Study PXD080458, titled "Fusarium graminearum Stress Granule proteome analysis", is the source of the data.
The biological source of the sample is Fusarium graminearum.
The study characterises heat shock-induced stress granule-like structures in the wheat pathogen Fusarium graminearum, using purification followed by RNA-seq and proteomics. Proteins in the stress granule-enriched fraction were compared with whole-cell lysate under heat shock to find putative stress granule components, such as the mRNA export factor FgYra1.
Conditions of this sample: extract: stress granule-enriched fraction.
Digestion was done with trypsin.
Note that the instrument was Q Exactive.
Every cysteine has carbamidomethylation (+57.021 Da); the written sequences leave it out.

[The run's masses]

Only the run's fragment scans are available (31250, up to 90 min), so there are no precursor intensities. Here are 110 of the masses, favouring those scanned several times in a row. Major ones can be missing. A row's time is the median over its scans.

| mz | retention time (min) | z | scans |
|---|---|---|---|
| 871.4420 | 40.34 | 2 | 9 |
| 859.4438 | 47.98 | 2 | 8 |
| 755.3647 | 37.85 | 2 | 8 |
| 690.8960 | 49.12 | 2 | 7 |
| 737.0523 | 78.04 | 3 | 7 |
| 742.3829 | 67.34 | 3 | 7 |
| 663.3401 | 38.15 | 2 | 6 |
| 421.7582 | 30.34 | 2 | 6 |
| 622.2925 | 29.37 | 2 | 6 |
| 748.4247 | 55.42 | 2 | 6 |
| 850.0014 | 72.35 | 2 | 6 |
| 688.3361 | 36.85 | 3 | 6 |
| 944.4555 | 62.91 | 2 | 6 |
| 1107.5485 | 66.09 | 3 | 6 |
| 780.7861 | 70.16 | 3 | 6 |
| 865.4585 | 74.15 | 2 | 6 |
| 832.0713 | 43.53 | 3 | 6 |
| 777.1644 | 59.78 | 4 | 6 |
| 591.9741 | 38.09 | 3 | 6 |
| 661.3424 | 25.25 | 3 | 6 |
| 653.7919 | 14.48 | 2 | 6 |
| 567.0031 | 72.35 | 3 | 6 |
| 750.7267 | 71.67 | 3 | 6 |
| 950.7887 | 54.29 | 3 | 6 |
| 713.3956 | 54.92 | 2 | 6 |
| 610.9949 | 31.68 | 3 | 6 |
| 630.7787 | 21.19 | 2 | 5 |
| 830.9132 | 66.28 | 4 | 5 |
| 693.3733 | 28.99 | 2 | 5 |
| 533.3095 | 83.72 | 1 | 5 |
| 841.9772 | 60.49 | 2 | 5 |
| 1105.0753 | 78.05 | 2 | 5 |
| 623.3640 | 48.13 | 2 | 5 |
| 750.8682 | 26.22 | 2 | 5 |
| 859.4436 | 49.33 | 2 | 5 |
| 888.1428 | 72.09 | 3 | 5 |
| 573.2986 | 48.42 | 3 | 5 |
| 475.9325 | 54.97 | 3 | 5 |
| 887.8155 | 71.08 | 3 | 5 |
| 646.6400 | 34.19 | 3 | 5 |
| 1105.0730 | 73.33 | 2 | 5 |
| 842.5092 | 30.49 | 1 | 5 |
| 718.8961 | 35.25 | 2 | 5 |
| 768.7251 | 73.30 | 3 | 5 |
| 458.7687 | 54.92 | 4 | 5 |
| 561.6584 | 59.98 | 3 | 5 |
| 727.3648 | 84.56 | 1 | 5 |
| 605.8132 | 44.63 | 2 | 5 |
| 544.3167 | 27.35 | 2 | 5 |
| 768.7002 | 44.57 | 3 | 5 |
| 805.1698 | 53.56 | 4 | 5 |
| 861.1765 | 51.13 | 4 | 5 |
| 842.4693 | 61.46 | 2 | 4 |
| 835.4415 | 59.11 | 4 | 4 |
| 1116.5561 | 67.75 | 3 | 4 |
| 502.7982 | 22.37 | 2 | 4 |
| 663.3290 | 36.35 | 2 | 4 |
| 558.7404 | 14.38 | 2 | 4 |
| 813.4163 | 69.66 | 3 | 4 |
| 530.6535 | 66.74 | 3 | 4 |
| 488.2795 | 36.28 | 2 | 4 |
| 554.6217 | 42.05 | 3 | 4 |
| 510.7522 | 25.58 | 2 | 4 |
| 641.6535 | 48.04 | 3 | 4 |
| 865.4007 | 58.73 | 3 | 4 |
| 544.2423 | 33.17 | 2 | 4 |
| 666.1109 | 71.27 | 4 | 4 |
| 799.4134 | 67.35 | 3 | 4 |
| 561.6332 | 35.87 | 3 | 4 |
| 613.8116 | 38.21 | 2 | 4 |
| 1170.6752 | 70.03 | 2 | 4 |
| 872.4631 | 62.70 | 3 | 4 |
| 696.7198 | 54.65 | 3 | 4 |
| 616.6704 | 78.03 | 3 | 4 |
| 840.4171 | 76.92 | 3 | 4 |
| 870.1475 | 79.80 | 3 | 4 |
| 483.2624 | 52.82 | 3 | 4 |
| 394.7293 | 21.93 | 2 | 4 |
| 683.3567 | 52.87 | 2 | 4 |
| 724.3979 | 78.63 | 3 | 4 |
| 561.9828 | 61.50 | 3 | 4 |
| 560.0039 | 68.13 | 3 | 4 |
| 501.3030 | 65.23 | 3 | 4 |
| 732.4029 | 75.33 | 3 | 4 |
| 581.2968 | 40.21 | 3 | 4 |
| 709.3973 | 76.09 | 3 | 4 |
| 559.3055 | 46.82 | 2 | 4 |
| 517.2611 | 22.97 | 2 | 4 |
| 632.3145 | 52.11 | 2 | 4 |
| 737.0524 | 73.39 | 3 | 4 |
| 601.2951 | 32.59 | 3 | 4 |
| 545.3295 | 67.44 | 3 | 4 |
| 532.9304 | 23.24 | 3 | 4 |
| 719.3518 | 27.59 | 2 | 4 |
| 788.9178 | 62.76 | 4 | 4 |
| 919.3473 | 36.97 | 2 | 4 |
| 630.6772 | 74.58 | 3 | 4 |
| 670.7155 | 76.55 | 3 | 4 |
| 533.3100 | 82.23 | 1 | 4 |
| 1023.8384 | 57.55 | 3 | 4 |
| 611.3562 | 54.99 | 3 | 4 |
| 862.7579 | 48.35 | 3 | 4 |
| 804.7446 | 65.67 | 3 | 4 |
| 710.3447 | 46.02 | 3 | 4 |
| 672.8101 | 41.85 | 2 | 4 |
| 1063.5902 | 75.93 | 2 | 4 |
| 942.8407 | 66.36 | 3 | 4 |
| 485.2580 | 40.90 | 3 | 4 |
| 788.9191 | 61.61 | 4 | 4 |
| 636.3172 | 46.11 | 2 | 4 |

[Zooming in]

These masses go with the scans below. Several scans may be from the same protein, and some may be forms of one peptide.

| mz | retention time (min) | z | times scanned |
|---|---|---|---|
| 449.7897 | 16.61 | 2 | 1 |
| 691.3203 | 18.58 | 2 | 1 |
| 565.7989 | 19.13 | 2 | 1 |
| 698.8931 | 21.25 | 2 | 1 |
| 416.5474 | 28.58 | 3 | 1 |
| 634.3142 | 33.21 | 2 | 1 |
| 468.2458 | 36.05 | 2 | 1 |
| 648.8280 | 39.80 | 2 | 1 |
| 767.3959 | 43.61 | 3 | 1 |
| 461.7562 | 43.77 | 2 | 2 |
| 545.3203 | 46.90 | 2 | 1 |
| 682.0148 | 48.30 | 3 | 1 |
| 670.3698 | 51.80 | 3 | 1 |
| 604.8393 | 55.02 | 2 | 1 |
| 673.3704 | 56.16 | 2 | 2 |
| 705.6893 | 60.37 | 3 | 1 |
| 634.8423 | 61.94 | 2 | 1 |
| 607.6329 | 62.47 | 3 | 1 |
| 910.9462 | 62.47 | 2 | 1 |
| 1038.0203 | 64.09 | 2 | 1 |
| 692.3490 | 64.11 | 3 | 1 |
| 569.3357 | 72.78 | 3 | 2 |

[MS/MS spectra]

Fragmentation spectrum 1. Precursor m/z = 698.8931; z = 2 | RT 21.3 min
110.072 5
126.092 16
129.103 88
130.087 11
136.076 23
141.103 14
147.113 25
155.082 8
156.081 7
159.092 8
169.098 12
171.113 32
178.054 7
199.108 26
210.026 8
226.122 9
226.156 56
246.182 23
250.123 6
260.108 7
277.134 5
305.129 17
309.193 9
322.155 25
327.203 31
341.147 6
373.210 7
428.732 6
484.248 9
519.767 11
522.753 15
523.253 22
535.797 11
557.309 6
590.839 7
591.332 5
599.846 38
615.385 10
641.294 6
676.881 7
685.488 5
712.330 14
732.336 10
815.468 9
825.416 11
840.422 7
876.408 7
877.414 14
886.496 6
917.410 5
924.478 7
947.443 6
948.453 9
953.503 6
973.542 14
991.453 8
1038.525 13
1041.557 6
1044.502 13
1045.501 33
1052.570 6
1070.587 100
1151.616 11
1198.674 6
Best hit: TPKPSAAEGQAIVK (near certain, 99%)
Annotation: 129.103 -> y1-H2O, 130.087 -> y1-NH3, 147.113 -> y1, 171.113 -> a2, 199.108 -> b2, 226.156 -> internal PK, 246.182 -> y2, 309.193 -> b3-H2O, 327.203 -> b3, 484.248 -> b10^2+, 519.767 -> b11^2+, 535.797 -> y11^2+, 590.839 -> y12-H2O^2+, 591.332 -> y12-NH3^2+, 599.846 -> y12^2+, 615.385 -> y6, 815.468 -> y8, 886.496 -> y9, 973.542 -> y10, 1038.525 -> b11, 1052.570 -> y11-H2O, 1070.587 -> y11, 1151.616 -> b12, 1198.674 -> y12

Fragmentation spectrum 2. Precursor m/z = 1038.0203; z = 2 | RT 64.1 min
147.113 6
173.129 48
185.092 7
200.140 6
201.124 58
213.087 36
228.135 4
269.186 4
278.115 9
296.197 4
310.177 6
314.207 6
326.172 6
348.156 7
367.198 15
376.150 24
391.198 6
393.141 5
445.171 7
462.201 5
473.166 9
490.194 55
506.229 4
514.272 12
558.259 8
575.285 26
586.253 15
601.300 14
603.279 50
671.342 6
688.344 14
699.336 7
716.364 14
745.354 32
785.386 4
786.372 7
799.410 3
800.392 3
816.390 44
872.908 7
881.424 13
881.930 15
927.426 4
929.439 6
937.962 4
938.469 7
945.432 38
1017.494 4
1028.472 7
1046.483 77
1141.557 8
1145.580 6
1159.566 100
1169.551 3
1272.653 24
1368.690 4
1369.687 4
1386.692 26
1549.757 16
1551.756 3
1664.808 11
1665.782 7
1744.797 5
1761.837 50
Best hit: SLLPDYNILTEAGSSFGYK (near certain, 99%)
Annotation: 147.113 -> y1, 173.129 -> a2, 185.092 -> internal PD-CO, 200.140 -> internal NI-CO, 201.124 -> b2, 213.087 -> internal PD, 228.135 -> internal NI, 278.115 -> internal YN, 296.197 -> b3-H2O, 310.177 -> y2, 314.207 -> b3, 326.172 -> internal LPD, 367.198 -> y3, 376.150 -> internal PDY, 391.198 -> internal YNI, 393.141 -> internal DYN, 490.194 -> internal PDYN, 506.229 -> internal DYNI, 514.272 -> y4, 601.300 -> y5, 603.279 -> internal PDYNI, 671.342 -> b6-H2O, 716.364 -> internal PDYNIL, 745.354 -> y7, 785.386 -> b7-H2O, 786.372 -> b7-NH3, 816.390 -> y8, 872.908 -> y16-NH3^2+, 881.424 -> y16^2+, 881.930 -> y16^2+ isotope, 927.426 -> y9-H2O, 937.962 -> y17^2+, 938.469 -> y17^2+ isotope, 945.432 -> y9, 1028.472 -> y10-H2O, 1046.483 -> y10, 1141.557 -> y11-H2O, 1159.566 -> y11, 1272.653 -> y12, 1368.690 -> y13-H2O, 1369.687 -> y13-H2O isotope, 1386.692 -> y13, 1549.757 -> y14, 1744.797 -> y16-NH3, 1761.837 -> y16

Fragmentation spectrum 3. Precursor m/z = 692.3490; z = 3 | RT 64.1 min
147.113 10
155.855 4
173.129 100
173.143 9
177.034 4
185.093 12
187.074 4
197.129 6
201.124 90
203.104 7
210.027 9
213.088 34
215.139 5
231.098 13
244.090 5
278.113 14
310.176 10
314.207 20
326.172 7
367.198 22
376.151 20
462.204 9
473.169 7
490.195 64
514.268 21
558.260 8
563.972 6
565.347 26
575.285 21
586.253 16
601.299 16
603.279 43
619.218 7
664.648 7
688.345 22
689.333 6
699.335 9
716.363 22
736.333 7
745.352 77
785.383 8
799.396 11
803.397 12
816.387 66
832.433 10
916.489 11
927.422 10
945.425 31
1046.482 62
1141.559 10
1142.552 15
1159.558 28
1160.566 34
Same neutral mass as scan 2, at another charge and at about the same time. Shared peaks include that scan's y3, y4, y5, y7, y8, y9, y10 and y11.
Best hit: SLLPDYNILTEAGSSFGYK (near certain, 99%)
Annotation: 147.113 -> y1, 173.129 -> a2, 185.093 -> internal PD-CO, 197.129 -> internal LT-H2O, 201.124 -> b2, 203.104 -> internal TE-CO, 213.088 -> internal PD, 215.139 -> internal LT, 231.098 -> internal TE, 278.113 -> internal YN, 310.176 -> y2, 314.207 -> b3, 326.172 -> internal LPD, 367.198 -> y3, 376.151 -> internal PDY, 490.195 -> internal PDYN, 514.268 -> y4, 601.299 -> y5, 603.279 -> internal PDYNI, 716.363 -> internal PDYNIL, 745.352 -> y7, 785.383 -> b7-H2O, 803.397 -> b7, 816.387 -> y8, 916.489 -> b8, 927.422 -> y9-H2O, 945.425 -> y9, 1046.482 -> y10, 1141.559 -> y11-H2O, 1142.552 -> y11-NH3, 1159.558 -> y11, 1160.566 -> y11 isotope

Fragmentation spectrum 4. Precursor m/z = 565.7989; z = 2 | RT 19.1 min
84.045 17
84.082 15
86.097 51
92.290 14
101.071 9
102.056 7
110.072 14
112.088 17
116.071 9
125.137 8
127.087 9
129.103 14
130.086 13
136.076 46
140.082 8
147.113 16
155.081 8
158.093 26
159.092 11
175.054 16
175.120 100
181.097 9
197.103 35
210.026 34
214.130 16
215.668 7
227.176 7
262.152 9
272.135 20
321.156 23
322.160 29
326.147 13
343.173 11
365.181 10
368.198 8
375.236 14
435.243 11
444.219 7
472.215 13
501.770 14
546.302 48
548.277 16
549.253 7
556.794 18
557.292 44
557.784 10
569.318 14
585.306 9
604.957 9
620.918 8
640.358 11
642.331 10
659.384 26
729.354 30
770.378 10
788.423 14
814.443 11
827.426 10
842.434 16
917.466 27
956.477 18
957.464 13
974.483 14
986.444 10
Best hit: GREEIGSLNR (near certain, 99%)
Annotation: 84.045 -> imm(E-H2O), 86.097 -> imm(L/I), 102.056 -> imm(E), 112.088 -> imm(R-NH3), 158.093 -> y1-NH3, 175.120 -> y1, 197.103 -> b2-NH3, 214.130 -> b2, 272.135 -> y2-NH3, 326.147 -> b3-NH3, 343.173 -> b3, 365.181 -> b7^2+, 444.219 -> a4, 472.215 -> b4, 546.302 -> y5, 556.794 -> precursor-H2O^2+, 557.292 -> precursor-NH3^2+, 585.306 -> b5, 642.331 -> b6, 659.384 -> y6, 729.354 -> b7, 788.423 -> y7, 814.443 -> a8, 842.434 -> b8, 917.466 -> y8, 956.477 -> b9

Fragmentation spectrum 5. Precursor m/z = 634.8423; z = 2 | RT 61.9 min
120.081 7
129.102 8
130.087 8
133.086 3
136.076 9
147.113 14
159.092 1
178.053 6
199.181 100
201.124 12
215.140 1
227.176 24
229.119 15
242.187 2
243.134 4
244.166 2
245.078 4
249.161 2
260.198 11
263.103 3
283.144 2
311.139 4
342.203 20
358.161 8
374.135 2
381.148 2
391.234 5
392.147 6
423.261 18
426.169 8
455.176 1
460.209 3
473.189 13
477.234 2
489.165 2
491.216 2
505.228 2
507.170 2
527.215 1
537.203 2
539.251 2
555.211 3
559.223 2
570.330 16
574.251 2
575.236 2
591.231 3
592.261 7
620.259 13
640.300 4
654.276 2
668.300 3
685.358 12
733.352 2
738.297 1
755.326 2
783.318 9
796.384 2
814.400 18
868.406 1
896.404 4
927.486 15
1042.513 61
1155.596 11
Best hit: LLDLEDFYLK (near certain, 99%)
Annotation: 120.081 -> imm(F), 129.102 -> y1-H2O, 130.087 -> y1-NH3, 136.076 -> imm(Y), 147.113 -> y1, 199.181 -> a2, 201.124 -> internal LD-CO, 215.140 -> internal LE-CO, 227.176 -> b2, 229.119 -> internal LD, 242.187 -> y2-H2O, 243.134 -> internal LE, 245.078 -> internal ED, 260.198 -> y2, 263.103 -> internal DF, 283.144 -> internal FY-CO, 311.139 -> internal FY, 342.203 -> b3, 358.161 -> internal DLE, 374.135 -> internal EDF-H2O, 392.147 -> internal EDF, 423.261 -> y3, 426.169 -> internal DFY, 473.189 -> internal DLED, 505.228 -> internal LEDF, 539.251 -> internal DFYL, 555.211 -> internal EDFY, 570.330 -> y4, 685.358 -> y5, 796.384 -> y6-H2O, 814.400 -> y6, 927.486 -> y7, 1042.513 -> y8, 1155.596 -> y9

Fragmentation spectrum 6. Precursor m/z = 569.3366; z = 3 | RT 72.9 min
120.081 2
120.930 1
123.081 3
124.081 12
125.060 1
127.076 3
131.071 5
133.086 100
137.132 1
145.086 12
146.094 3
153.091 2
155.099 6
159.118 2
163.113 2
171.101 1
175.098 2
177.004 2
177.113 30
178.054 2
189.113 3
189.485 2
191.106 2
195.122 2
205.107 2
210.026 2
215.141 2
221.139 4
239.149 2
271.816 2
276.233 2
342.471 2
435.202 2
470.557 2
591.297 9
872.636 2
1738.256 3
Best hit: unknown

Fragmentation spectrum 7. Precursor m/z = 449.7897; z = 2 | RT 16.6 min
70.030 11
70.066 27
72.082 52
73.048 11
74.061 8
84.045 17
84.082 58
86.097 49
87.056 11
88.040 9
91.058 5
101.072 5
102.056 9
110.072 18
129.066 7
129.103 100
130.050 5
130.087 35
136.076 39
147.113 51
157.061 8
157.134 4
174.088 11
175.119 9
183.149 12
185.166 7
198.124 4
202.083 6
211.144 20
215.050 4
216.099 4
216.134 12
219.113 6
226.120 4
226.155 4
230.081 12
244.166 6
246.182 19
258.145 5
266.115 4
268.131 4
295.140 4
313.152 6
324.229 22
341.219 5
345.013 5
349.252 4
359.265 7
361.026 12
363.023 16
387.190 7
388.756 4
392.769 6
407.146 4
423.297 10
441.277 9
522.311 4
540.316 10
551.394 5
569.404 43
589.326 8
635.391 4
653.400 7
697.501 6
Best hit: NSKPIIVK (near certain, 99%)
Annotation: 70.066 -> imm(P), 72.082 -> imm(V), 84.082 -> imm(K-NH3), 86.097 -> imm(L/I), 87.056 -> a1, 129.103 -> y1-H2O, 130.087 -> y1-NH3, 147.113 -> y1, 174.088 -> a2, 183.149 -> internal PI-CO, 198.124 -> internal SK-H2O, 202.083 -> b2, 211.144 -> internal PI, 216.134 -> internal SK, 226.155 -> internal KP, 246.182 -> y2, 313.152 -> b3-NH3, 324.229 -> internal PII, 349.252 -> y6^2+, 359.265 -> y3, 392.769 -> y7^2+, 423.297 -> internal PIIV, 441.277 -> precursor-NH3^2+, 540.316 -> b5, 569.404 -> y5, 635.391 -> b6-H2O, 653.400 -> b6, 697.501 -> y6

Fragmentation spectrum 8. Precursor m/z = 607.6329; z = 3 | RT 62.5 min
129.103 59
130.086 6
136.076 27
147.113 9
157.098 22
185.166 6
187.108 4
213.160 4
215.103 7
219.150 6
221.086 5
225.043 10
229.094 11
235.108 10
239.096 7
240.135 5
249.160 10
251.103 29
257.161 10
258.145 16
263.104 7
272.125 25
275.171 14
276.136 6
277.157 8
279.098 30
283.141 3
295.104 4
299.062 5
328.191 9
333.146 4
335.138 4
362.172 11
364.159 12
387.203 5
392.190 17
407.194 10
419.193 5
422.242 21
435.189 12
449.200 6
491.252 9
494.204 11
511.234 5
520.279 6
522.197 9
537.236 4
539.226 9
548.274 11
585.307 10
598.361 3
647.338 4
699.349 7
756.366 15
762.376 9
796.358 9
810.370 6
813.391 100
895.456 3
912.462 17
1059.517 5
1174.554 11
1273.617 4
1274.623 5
Best hit: GVDYIVDFVGGNYFQK (near certain, 99%)
Annotation: 129.103 -> a2, 130.086 -> y1-NH3, 136.076 -> imm(Y), 147.113 -> y1, 157.098 -> b2, 185.166 -> internal IV-CO, 187.108 -> internal VD-CO, 213.160 -> internal IV, 215.103 -> internal VD, 229.094 -> internal GGN, 235.108 -> internal DF-CO, 249.160 -> internal YI-CO, 251.103 -> internal DY-CO, 257.161 -> y2-H2O, 258.145 -> y2-NH3, 263.104 -> internal DF, 272.125 -> b3, 275.171 -> y2, 276.136 -> internal FQ, 277.157 -> internal YI, 279.098 -> internal DY, 335.138 -> internal GNY, 362.172 -> internal VDF, 407.194 -> y7^2+, 419.193 -> internal DFVG, 422.242 -> y3, 435.189 -> b4, 491.252 -> internal VDYI, 520.279 -> a5, 548.274 -> b5, 585.307 -> y4, 647.338 -> b6, 699.349 -> y5, 756.366 -> y6, 762.376 -> b7, 796.358 -> y7-NH3, 813.391 -> y7, 912.462 -> y8, 1059.517 -> y9, 1174.554 -> y10, 1273.617 -> y11, 1274.623 -> y11 isotope

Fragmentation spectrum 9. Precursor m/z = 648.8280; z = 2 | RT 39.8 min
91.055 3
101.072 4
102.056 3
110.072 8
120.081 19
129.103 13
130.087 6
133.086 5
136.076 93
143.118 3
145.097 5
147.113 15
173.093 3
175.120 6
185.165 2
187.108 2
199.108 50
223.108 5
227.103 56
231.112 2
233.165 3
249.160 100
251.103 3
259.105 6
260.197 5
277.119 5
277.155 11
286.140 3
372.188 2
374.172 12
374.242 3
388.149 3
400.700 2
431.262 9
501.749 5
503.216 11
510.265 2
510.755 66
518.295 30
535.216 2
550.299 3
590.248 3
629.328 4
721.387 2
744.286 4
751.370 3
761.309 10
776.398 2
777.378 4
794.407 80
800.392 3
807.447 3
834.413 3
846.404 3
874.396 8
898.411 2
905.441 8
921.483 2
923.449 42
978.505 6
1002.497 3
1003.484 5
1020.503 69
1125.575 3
Best hit: YIPEFESGNLK (near certain, 99%)
Annotation: 102.056 -> imm(E), 120.081 -> imm(F), 129.103 -> y1-H2O, 130.087 -> y1-NH3, 136.076 -> imm(Y), 147.113 -> y1, 199.108 -> internal PE-CO, 227.103 -> internal PE, 249.160 -> a2, 259.105 -> internal SGN, 260.197 -> y2, 277.119 -> internal EF, 277.155 -> b2, 372.188 -> internal SGNL, 374.172 -> internal PEF, 374.242 -> y3, 388.149 -> internal ESGN, 431.262 -> y4, 501.749 -> y9-H2O^2+, 503.216 -> internal PEFE, 510.755 -> y9^2+, 518.295 -> y5, 590.248 -> internal PEFES, 629.328 -> y6-H2O, 776.398 -> y7-H2O, 777.378 -> y7-NH3, 794.407 -> y7, 905.441 -> y8-H2O, 923.449 -> y8, 1002.497 -> y9-H2O, 1003.484 -> y9-NH3, 1020.503 -> y9

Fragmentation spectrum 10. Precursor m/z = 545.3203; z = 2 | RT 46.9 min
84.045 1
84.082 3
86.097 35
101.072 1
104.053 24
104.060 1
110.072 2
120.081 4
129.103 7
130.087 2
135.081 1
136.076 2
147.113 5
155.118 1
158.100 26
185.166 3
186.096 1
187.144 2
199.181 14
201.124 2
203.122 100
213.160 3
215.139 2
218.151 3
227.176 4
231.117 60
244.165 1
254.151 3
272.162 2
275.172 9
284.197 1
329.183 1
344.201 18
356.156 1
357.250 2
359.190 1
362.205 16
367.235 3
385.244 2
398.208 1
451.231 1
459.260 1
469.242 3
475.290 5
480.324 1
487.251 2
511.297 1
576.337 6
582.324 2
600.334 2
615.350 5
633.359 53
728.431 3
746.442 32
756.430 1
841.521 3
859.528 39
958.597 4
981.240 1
Best hit: MVLLGTLSGAK (near certain, 99%)
Annotation: 84.082 -> imm(K-NH3), 86.097 -> imm(L/I), 104.053 -> imm(M), 129.103 -> y1-H2O, 130.087 -> y1-NH3, 147.113 -> y1, 185.166 -> internal VL-CO, 187.144 -> internal TL-CO, 199.181 -> internal LL-CO, 201.124 -> y2-NH3, 203.122 -> a2, 213.160 -> internal VL, 215.139 -> internal TL, 218.151 -> y2, 227.176 -> internal LL, 231.117 -> b2, 254.151 -> internal LGT-H2O, 272.162 -> internal LGT, 275.172 -> y3, 284.197 -> internal LLG, 329.183 -> internal LSGA, 344.201 -> b3, 362.205 -> y4, 385.244 -> internal LLGT, 475.290 -> y5, 576.337 -> y6, 615.350 -> b6, 633.359 -> y7, 746.442 -> y8, 841.521 -> y9-H2O, 859.528 -> y9, 958.597 -> y10

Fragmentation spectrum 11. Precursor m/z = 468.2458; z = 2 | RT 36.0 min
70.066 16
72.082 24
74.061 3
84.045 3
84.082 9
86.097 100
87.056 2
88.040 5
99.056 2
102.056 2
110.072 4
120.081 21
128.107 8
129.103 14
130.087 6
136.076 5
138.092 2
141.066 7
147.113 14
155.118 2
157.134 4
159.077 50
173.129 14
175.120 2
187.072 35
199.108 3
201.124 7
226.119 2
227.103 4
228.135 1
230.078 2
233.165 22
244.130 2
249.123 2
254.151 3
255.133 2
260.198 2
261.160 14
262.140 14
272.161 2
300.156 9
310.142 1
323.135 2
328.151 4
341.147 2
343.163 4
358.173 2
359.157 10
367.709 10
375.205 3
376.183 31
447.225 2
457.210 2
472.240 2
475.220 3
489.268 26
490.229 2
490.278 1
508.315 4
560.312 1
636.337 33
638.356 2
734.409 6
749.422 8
Best hit: DALFINDK (near certain, 99%)
Annotation: 84.082 -> imm(K-NH3), 86.097 -> imm(L/I), 87.056 -> imm(N), 88.040 -> a1, 120.081 -> imm(F), 129.103 -> y1-H2O, 130.087 -> y1-NH3, 147.113 -> y1, 159.077 -> a2, 187.072 -> b2, 228.135 -> internal IN, 230.078 -> internal ND, 233.165 -> internal LF-CO, 244.130 -> y2-H2O, 261.160 -> internal LF, 262.140 -> y2, 272.161 -> a3, 300.156 -> b3, 343.163 -> internal IND, 358.173 -> y3-H2O, 359.157 -> y3-NH3, 375.205 -> internal FIN, 376.183 -> y3, 447.225 -> b4, 472.240 -> y4-NH3, 489.268 -> y4, 490.229 -> internal FIND, 560.312 -> b5, 636.337 -> y5, 749.422 -> y6

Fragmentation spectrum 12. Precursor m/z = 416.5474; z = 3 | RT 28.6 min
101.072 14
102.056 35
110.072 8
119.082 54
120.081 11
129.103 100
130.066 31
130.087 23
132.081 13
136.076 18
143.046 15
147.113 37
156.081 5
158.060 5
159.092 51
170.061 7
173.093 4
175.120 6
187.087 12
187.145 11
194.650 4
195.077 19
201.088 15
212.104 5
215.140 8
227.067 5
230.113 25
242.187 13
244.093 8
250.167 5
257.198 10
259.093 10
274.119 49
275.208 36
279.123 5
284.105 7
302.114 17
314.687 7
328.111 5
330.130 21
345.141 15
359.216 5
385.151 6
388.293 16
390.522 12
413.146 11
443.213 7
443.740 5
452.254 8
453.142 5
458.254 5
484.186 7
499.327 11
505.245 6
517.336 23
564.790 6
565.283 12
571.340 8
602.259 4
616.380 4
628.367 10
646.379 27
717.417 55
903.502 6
Best hit: TQDWAEEIKK (near certain, 99%)
Annotation: 101.072 -> imm(Q), 102.056 -> imm(E), 129.103 -> y1-H2O, 130.087 -> y1-NH3, 147.113 -> y1, 159.092 -> imm(W), 194.650 -> y3^2+, 212.104 -> b2-H2O, 230.113 -> b2, 250.167 -> y4-H2O^2+, 257.198 -> y2-H2O, 275.208 -> y2, 314.687 -> y5-H2O^2+, 328.111 -> b3-NH3, 330.130 -> internal AEE, 345.141 -> b3, 359.216 -> y6^2+, 388.293 -> y3, 443.213 -> internal AEEI, 443.740 -> y7-NH3^2+, 452.254 -> y7^2+, 499.327 -> y4-H2O, 517.336 -> y4, 564.790 -> y9-H2O^2+, 565.283 -> y9-NH3^2+, 602.259 -> b5, 628.367 -> y5-H2O, 646.379 -> y5, 717.417 -> y6, 903.502 -> y7

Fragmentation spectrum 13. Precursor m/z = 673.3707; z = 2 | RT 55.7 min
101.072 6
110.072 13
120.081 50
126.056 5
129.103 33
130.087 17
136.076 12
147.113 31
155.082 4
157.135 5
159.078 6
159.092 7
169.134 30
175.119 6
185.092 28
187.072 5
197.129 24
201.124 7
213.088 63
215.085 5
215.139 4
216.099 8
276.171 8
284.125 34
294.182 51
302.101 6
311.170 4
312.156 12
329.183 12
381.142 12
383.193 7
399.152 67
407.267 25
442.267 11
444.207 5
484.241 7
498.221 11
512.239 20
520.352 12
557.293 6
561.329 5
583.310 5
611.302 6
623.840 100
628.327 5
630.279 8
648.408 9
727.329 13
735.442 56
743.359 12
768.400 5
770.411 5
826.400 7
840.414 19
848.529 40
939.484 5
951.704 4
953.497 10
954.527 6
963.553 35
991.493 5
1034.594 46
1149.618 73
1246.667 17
Best hit: VPDADISQILFK (near certain, 99%)
Annotation: 101.072 -> imm(Q), 120.081 -> imm(F), 129.103 -> y1-H2O, 130.087 -> y1-NH3, 147.113 -> y1, 159.078 -> internal DA-CO, 169.134 -> a2, 185.092 -> internal PD-CO, 187.072 -> internal DA, 197.129 -> b2, 201.124 -> internal IS, 213.088 -> internal PD, 216.099 -> internal SQ, 276.171 -> y2-H2O, 284.125 -> internal PDA, 294.182 -> y2, 302.101 -> internal DAD, 311.170 -> internal ISQ-H2O, 312.156 -> b3, 329.183 -> internal ISQ, 383.193 -> b4, 399.152 -> internal PDAD, 407.267 -> y3, 442.267 -> internal ISQI, 444.207 -> internal DISQ, 498.221 -> b5, 512.239 -> internal PDADI, 520.352 -> y4, 583.310 -> a6, 611.302 -> b6, 623.840 -> y11^2+, 648.408 -> y5, 735.442 -> y6, 826.400 -> b8, 848.529 -> y7, 939.484 -> b9, 963.553 -> y8, 1034.594 -> y9, 1149.618 -> y10, 1246.667 -> y11

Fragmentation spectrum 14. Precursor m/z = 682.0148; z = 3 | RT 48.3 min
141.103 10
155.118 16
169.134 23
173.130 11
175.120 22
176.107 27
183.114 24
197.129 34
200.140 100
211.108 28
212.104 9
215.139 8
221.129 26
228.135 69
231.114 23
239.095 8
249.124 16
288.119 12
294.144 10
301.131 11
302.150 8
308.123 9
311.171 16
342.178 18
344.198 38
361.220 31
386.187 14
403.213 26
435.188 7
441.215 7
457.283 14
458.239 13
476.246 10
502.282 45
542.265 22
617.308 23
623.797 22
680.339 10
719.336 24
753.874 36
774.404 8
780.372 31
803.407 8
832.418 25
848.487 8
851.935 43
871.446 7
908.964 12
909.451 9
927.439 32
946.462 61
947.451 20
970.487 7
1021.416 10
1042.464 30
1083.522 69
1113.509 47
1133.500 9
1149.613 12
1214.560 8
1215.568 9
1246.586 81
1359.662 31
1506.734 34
Best hit: NLNPVFIYHNLNEDSVR (near certain, 99%)
Annotation: 169.134 -> internal PV-CO, 175.120 -> y1, 197.129 -> internal PV, 200.140 -> a2, 211.108 -> b2-NH3, 212.104 -> internal NP, 228.135 -> b2, 294.144 -> y5-H2O^2+, 301.131 -> internal YH, 311.171 -> internal NPV, 342.178 -> b3, 344.198 -> y3-NH3, 361.220 -> y3, 457.283 -> internal PVFI, 458.239 -> y4-H2O, 476.246 -> y4, 542.265 -> y9^2+, 623.797 -> y10^2+, 680.339 -> y11^2+, 719.336 -> y6, 753.874 -> y12^2+, 803.407 -> y13^2+, 832.418 -> y7, 851.935 -> y14^2+, 908.964 -> y15^2+, 946.462 -> y8, 1083.522 -> y9, 1246.586 -> y10, 1359.662 -> y11, 1506.734 -> y12
Probably co-isolated: FTADFYDVPMR [z=2] - 249.124 -> b2, 403.213 -> y3, 435.188 -> b4, 502.282 -> y4, 617.308 -> y5, 780.372 -> y6, 927.439 -> y7, 1042.464 -> y8, 1113.509 -> y9, 1214.560 -> y10

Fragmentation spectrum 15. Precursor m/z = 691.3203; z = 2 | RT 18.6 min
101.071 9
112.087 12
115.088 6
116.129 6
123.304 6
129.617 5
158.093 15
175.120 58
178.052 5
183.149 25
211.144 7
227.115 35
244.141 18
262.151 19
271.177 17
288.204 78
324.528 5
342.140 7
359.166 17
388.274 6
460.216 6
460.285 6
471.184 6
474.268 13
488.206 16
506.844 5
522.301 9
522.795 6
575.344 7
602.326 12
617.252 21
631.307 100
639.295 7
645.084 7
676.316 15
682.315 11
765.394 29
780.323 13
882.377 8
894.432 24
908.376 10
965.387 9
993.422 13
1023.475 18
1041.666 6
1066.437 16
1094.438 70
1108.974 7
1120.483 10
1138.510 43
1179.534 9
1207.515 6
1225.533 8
Best hit: SRDEEYQGELR (near certain, 99%)
Annotation: 101.071 -> imm(Q), 112.087 -> imm(R-NH3), 158.093 -> y1-NH3, 175.120 -> y1, 227.115 -> b2-NH3, 244.141 -> b2, 271.177 -> y2-NH3, 288.204 -> y2, 342.140 -> b3-NH3, 359.166 -> b3, 460.216 -> a4, 471.184 -> b4-NH3, 474.268 -> y4, 488.206 -> b4, 602.326 -> y5, 617.252 -> b5, 639.295 -> y10-NH3^2+, 682.315 -> precursor-H2O^2+, 765.394 -> y6, 780.323 -> b6, 894.432 -> y7, 908.376 -> b7, 965.387 -> b8, 1023.475 -> y8, 1066.437 -> a9, 1094.438 -> b9, 1120.483 -> y9-H2O, 1138.510 -> y9, 1179.534 -> a10, 1207.515 -> b10

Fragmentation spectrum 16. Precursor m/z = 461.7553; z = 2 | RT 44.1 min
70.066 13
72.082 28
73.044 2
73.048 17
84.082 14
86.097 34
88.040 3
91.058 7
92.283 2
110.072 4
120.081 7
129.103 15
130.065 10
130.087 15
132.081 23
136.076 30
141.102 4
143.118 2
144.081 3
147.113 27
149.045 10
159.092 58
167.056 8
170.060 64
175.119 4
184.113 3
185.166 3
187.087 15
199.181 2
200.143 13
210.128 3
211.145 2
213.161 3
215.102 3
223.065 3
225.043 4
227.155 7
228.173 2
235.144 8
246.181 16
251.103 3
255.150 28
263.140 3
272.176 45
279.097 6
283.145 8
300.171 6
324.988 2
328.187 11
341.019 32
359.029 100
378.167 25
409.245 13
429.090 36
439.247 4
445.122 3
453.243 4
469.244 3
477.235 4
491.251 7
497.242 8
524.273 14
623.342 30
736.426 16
Best hit: WIVDYVK (near certain, 99%)
Annotation: 72.082 -> imm(V), 84.082 -> imm(K-NH3), 86.097 -> imm(L/I), 88.040 -> imm(D), 129.103 -> y1-H2O, 130.087 -> y1-NH3, 136.076 -> imm(Y), 147.113 -> y1, 159.092 -> imm(W), 228.173 -> y2-H2O, 246.181 -> y2, 272.176 -> a2, 300.171 -> b2, 328.187 -> internal IVD, 378.167 -> internal VDY, 409.245 -> y3, 453.243 -> precursor-NH3^2+, 477.235 -> internal VDYV, 491.251 -> internal IVDY, 524.273 -> y4, 623.342 -> y5, 736.426 -> y6

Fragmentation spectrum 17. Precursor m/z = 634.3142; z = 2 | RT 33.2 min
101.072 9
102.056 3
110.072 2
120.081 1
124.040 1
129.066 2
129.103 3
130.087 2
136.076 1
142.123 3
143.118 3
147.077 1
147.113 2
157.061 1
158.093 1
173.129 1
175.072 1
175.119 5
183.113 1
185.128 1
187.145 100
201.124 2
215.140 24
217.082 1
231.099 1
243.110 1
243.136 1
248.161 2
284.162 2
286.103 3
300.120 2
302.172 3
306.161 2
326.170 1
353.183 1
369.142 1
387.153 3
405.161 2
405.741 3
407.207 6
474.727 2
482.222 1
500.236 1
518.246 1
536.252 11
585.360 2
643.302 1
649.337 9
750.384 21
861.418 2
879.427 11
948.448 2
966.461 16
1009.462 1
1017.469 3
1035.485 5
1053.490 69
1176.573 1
Best hit: TLSSETIETMR (near certain, 99%)
Annotation: 102.056 -> imm(E), 147.077 -> internal SS-CO, 157.061 -> internal SS-H2O, 158.093 -> y1-NH3, 173.129 -> internal LS-CO, 175.072 -> internal SS, 175.119 -> y1, 183.113 -> internal LS-H2O, 187.145 -> a2, 201.124 -> internal LS, 215.140 -> b2, 217.082 -> internal SE, 231.099 -> internal ET, 243.136 -> internal IE, 284.162 -> b3-H2O, 302.172 -> b3, 306.161 -> y2, 405.161 -> internal SSET, 407.207 -> y3, 474.727 -> y8-H2O^2+, 500.236 -> b5-H2O, 518.246 -> b5, 536.252 -> y4, 649.337 -> y5, 750.384 -> y6, 861.418 -> b8, 879.427 -> y7, 948.448 -> y8-H2O, 966.461 -> y8, 1035.485 -> y9-H2O, 1053.490 -> y9

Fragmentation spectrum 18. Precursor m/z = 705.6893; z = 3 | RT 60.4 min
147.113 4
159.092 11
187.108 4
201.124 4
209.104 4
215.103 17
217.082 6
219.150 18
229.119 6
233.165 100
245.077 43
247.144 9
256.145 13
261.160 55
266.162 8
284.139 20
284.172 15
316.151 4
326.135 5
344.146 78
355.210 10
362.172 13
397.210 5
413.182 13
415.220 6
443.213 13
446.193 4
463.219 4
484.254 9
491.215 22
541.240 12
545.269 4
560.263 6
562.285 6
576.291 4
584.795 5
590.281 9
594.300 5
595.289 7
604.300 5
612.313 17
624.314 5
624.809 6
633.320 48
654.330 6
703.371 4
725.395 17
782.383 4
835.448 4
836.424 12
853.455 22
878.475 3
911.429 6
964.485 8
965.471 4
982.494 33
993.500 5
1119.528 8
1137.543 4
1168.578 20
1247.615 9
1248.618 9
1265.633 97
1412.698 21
Best hit: IFVDEVFPWEQIQEAHK (near certain, 99%)
Annotation: 147.113 -> y1, 159.092 -> imm(W), 187.108 -> internal VD-CO, 201.124 -> internal EV-CO, 209.104 -> internal AH, 215.103 -> internal VD, 217.082 -> internal DE-CO, 219.150 -> internal FV-CO, 229.119 -> internal EV, 233.165 -> a2, 245.077 -> internal DE, 247.144 -> internal FV, 256.145 -> internal PW-CO, 261.160 -> b2, 266.162 -> y2-H2O, 284.139 -> internal PW, 284.172 -> y2, 326.135 -> internal VDE-H2O, 344.146 -> internal VDE, 355.210 -> y3, 362.172 -> internal FVD, 413.182 -> internal PWE, 443.213 -> internal VDEV, 484.254 -> y4, 491.215 -> internal FVDE, 541.240 -> internal PWEQ, 584.795 -> y9^2+, 594.300 -> y5-H2O, 595.289 -> y5-NH3, 604.300 -> b5, 612.313 -> y5, 624.314 -> y10-H2O^2+, 624.809 -> y10-NH3^2+, 633.320 -> y10^2+, 654.330 -> internal PWEQI, 703.371 -> b6, 725.395 -> y6, 782.383 -> internal PWEQIQ, 835.448 -> y7-H2O, 836.424 -> y7-NH3, 853.455 -> y7, 964.485 -> y8-H2O, 965.471 -> y8-NH3, 982.494 -> y8, 1168.578 -> y9, 1247.615 -> y10-H2O, 1248.618 -> y10-H2O isotope, 1265.633 -> y10, 1412.698 -> y11

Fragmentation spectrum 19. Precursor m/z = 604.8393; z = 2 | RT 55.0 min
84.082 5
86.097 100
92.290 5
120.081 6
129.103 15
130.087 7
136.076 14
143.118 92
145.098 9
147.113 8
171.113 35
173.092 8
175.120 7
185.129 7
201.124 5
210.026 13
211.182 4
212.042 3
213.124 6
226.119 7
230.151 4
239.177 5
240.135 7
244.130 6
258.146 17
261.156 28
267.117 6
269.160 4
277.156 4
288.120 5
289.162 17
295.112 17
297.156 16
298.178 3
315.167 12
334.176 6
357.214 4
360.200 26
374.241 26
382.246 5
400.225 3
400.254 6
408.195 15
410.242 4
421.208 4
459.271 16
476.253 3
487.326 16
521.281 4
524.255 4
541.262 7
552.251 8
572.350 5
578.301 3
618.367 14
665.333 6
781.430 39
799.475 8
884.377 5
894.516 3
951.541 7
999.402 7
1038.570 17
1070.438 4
Best hit: GLSGIYMILNK (near certain, 99%)
Annotation: 84.082 -> imm(K-NH3), 86.097 -> imm(L/I), 129.103 -> y1-H2O, 130.087 -> y1-NH3, 136.076 -> imm(Y), 143.118 -> a2, 147.113 -> y1, 171.113 -> b2, 201.124 -> internal LS, 230.151 -> a3, 240.135 -> b3-H2O, 244.130 -> y2-NH3, 258.146 -> b3, 261.156 -> y2, 267.117 -> internal YM-CO, 277.156 -> internal IY, 295.112 -> internal YM, 297.156 -> b4-H2O, 315.167 -> b4, 334.176 -> internal GIY, 357.214 -> y3-NH3, 374.241 -> y3, 408.195 -> internal IYM, 410.242 -> b5-H2O, 421.208 -> internal SGIY, 487.326 -> y4, 521.281 -> internal IYMI, 618.367 -> y5, 781.430 -> y6, 894.516 -> y7, 951.541 -> y8, 1038.570 -> y9

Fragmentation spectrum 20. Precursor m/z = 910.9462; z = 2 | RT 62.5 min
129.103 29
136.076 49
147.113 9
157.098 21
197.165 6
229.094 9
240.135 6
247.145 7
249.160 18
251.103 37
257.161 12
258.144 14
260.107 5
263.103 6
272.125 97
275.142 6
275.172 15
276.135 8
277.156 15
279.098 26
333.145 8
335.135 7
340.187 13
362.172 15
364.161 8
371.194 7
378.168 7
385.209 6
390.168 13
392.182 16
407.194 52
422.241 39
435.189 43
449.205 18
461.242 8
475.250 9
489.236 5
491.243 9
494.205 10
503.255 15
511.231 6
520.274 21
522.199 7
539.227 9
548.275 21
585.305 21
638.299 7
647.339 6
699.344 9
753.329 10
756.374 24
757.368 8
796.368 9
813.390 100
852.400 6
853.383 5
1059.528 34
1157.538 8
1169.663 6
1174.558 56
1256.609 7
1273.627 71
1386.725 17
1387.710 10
The same neutral mass as scan 8, at another charge and at about the same time. The peaks in common include scan 8's y3, y4, y5, y6, y7, y9, y10 and y11.
Best hit: GVDYIVDFVGGNYFQK (near certain, 99%)
Annotation: 129.103 -> a2, 136.076 -> imm(Y), 147.113 -> y1, 157.098 -> b2, 229.094 -> internal GGN, 247.145 -> internal FV, 249.160 -> internal YI-CO, 251.103 -> internal DY-CO, 257.161 -> y2-H2O, 258.144 -> y2-NH3, 263.103 -> internal DF, 272.125 -> b3, 275.172 -> y2, 276.135 -> internal FQ, 277.156 -> internal YI, 279.098 -> internal DY, 335.135 -> internal GNY, 362.172 -> internal VDF, 378.168 -> internal VDY, 392.182 -> internal DYI, 407.194 -> a4, 422.241 -> y3, 435.189 -> b4, 461.242 -> internal VDFV, 520.274 -> a5, 548.275 -> b5, 585.305 -> y4, 647.339 -> b6, 699.344 -> y5, 756.374 -> y6, 796.368 -> y7-NH3, 813.390 -> y7, 1059.528 -> y9, 1157.538 -> y10-NH3, 1174.558 -> y10, 1273.627 -> y11

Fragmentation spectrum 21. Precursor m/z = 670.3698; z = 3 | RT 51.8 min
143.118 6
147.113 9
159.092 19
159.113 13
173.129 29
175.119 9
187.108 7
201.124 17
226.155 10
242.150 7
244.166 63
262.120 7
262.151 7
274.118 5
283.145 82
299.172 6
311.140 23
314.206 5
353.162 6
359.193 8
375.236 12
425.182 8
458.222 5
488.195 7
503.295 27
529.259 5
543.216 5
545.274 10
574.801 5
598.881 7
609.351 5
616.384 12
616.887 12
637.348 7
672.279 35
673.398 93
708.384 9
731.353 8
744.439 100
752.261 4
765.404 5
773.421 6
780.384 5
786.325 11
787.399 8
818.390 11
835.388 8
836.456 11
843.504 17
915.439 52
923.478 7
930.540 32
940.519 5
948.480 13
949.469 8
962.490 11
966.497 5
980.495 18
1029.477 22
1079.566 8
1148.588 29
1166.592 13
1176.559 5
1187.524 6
Best hit: SILWHAGASGVSVAGIQLSR (near certain, 99%)
Annotation: 159.092 -> imm(W), 159.113 -> internal VS-CO, 173.129 -> a2, 175.119 -> y1, 187.108 -> internal VS, 201.124 -> b2, 242.150 -> internal IQ, 262.151 -> y2, 299.172 -> internal GIQ, 314.206 -> b3, 375.236 -> y3, 503.295 -> y4, 574.801 -> b12-H2O^2+, 609.351 -> a5, 616.384 -> y5, 637.348 -> b5, 673.398 -> y6, 708.384 -> b6, 744.439 -> y7, 765.404 -> b7, 843.504 -> y8, 923.478 -> b9, 930.540 -> y9, 962.490 -> b10-H2O, 980.495 -> b10, 1079.566 -> b11, 1148.588 -> b12-H2O, 1166.592 -> b12
Probably co-isolated: YFNPSWWDPK [z=2] - 147.113 -> y1, 244.166 -> y2, 311.140 -> b2, 359.193 -> y3, 425.182 -> b3, 545.274 -> y4, 731.353 -> y5, 818.390 -> y6, 915.439 -> y7, 1029.477 -> y8

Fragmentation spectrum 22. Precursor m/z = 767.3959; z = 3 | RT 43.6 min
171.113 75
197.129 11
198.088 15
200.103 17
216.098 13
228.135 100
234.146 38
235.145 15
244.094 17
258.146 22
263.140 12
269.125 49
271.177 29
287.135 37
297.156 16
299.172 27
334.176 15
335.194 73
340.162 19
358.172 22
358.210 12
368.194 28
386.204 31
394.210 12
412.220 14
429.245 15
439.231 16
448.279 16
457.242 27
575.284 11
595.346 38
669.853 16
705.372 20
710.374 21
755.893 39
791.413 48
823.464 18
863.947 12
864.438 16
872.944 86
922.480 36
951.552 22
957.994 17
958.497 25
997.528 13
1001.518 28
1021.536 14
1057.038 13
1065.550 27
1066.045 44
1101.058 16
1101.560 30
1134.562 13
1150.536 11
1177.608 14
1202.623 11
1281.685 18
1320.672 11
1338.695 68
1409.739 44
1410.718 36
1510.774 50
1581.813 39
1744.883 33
Best hit: VAGASAVYATAGSQDKLDFITSK (near certain, 99%)
Annotation: 171.113 -> b2, 198.088 -> internal SQ-H2O, 200.103 -> internal AGA, 216.098 -> internal SQ, 228.135 -> b3, 234.146 -> y2, 235.145 -> internal VY-CO, 244.094 -> internal QD, 258.146 -> internal SAV, 263.140 -> internal VY, 271.177 -> a4, 287.135 -> internal AGAS, 299.172 -> b4, 334.176 -> internal AVY, 335.194 -> y3, 358.210 -> a5, 368.194 -> b5-H2O, 386.204 -> b5, 429.245 -> a6, 439.231 -> b6-H2O, 448.279 -> y4, 457.242 -> b6, 595.346 -> y5, 669.853 -> y12^2+, 705.372 -> y13^2+, 710.374 -> y6, 755.893 -> y14^2+, 791.413 -> y15^2+, 823.464 -> y7, 863.947 -> y16-H2O^2+, 864.438 -> y16-NH3^2+, 872.944 -> y16^2+, 922.480 -> y17^2+, 951.552 -> y8, 957.994 -> y18^2+, 958.497 -> y18^2+ isotope, 1001.518 -> y19^2+, 1057.038 -> y21-NH3^2+, 1065.550 -> y21^2+, 1066.045 -> y21^2+ isotope, 1101.058 -> y22^2+, 1101.560 -> y22^2+ isotope, 1177.608 -> y10-NH3, 1281.685 -> y11, 1320.672 -> y12-H2O, 1338.695 -> y12, 1409.739 -> y13, 1510.774 -> y14, 1581.813 -> y15, 1744.883 -> y16

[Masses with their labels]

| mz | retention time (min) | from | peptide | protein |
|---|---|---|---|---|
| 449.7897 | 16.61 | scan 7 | NSKPIIVK | GIY endonuclease (A0A0A7H7S9) |
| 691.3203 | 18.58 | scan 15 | SRDEEYQGELR | Enoyl reductase (ER) domain-containing protein (A0A2H3G0Z9) |
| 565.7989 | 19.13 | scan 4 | GREEIGSLNR | GIY endonuclease (A0A0A7H7S9) |
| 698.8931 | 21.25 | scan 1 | TPKPSAAEGQAIVK | Enoyl reductase (ER) domain-containing protein (A0A2H3G0Z9) |
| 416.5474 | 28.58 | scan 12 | TQDWAEEIKK | Enoyl reductase (ER) domain-containing protein (A0A2H3G0Z9) |
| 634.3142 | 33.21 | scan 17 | TLSSETIETMR | GIY endonuclease (A0A0A7H7S9) |
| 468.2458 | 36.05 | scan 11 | DALFINDK | Enoyl reductase (ER) domain-containing protein (A0A2H3G0Z9) |
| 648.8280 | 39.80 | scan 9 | YIPEFESGNLK | Enoyl reductase (ER) domain-containing protein (A0A2H3G0Z9) |
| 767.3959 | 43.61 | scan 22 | VAGASAVYATAGSQDKLDFITSK | Enoyl reductase (ER) domain-containing protein (A0A2H3G0Z9) |
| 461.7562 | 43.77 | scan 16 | WIVDYVK | GIY endonuclease (A0A0A7H7S9) |
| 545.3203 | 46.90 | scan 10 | MVLLGTLSGAK | Enoyl reductase (ER) domain-containing protein (A0A2H3G0Z9) |
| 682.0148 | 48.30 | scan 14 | NLNPVFIYHNLNEDSVR | GIY endonuclease (A0A0A7H7S9) |
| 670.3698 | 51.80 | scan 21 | SILWHAGASGVSVAGIQLSR | Enoyl reductase (ER) domain-containing protein (A0A2H3G0Z9) |
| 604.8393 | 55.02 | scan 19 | GLSGIYMILNK | GIY endonuclease (A0A0A7H7S9) |
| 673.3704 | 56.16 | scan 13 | VPDADISQILFK | Enoyl reductase (ER) domain-containing protein (A0A2H3G0Z9) |
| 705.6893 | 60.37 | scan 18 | IFVDEVFPWEQIQEAHK | Enoyl reductase (ER) domain-containing protein (A0A2H3G0Z9) |
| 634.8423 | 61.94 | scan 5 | LLDLEDFYLK | GIY endonuclease (A0A0A7H7S9) |
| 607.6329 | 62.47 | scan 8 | GVDYIVDFVGGNYFQK | Enoyl reductase (ER) domain-containing protein (A0A2H3G0Z9) |
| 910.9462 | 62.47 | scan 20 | GVDYIVDFVGGNYFQK | Enoyl reductase (ER) domain-containing protein (A0A2H3G0Z9) |
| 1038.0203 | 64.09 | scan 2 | SLLPDYNILTEAGSSFGYK | GIY endonuclease (A0A0A7H7S9) |
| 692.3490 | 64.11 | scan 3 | SLLPDYNILTEAGSSFGYK | GIY endonuclease (A0A0A7H7S9) |
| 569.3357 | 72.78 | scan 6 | unlabelled | - |

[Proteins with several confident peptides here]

- Scans 1, 8, 9, 10, 11, 12, 13, 15, 18, 20, 21 and 22: 11 peptides of Enoyl reductase (ER) domain-containing protein (FUG_LOCUS35177, A0A2H3G0Z9, Gibberella zeae). These scans cover residues 18-39, 149-191, 202-211, 217-232, 243-265, 276-286 and 292-319 of its 335 residues.
- Scans 2, 3, 4, 5, 7, 14, 16, 17 and 19: 8 peptides of GIY endonuclease (A0A0A7H7S9, Gibberella zeae). These scans cover residues 49-65, 74-84, 148-176, 193-202, 205-215, 237-244 and 286-292 of its 292 residues.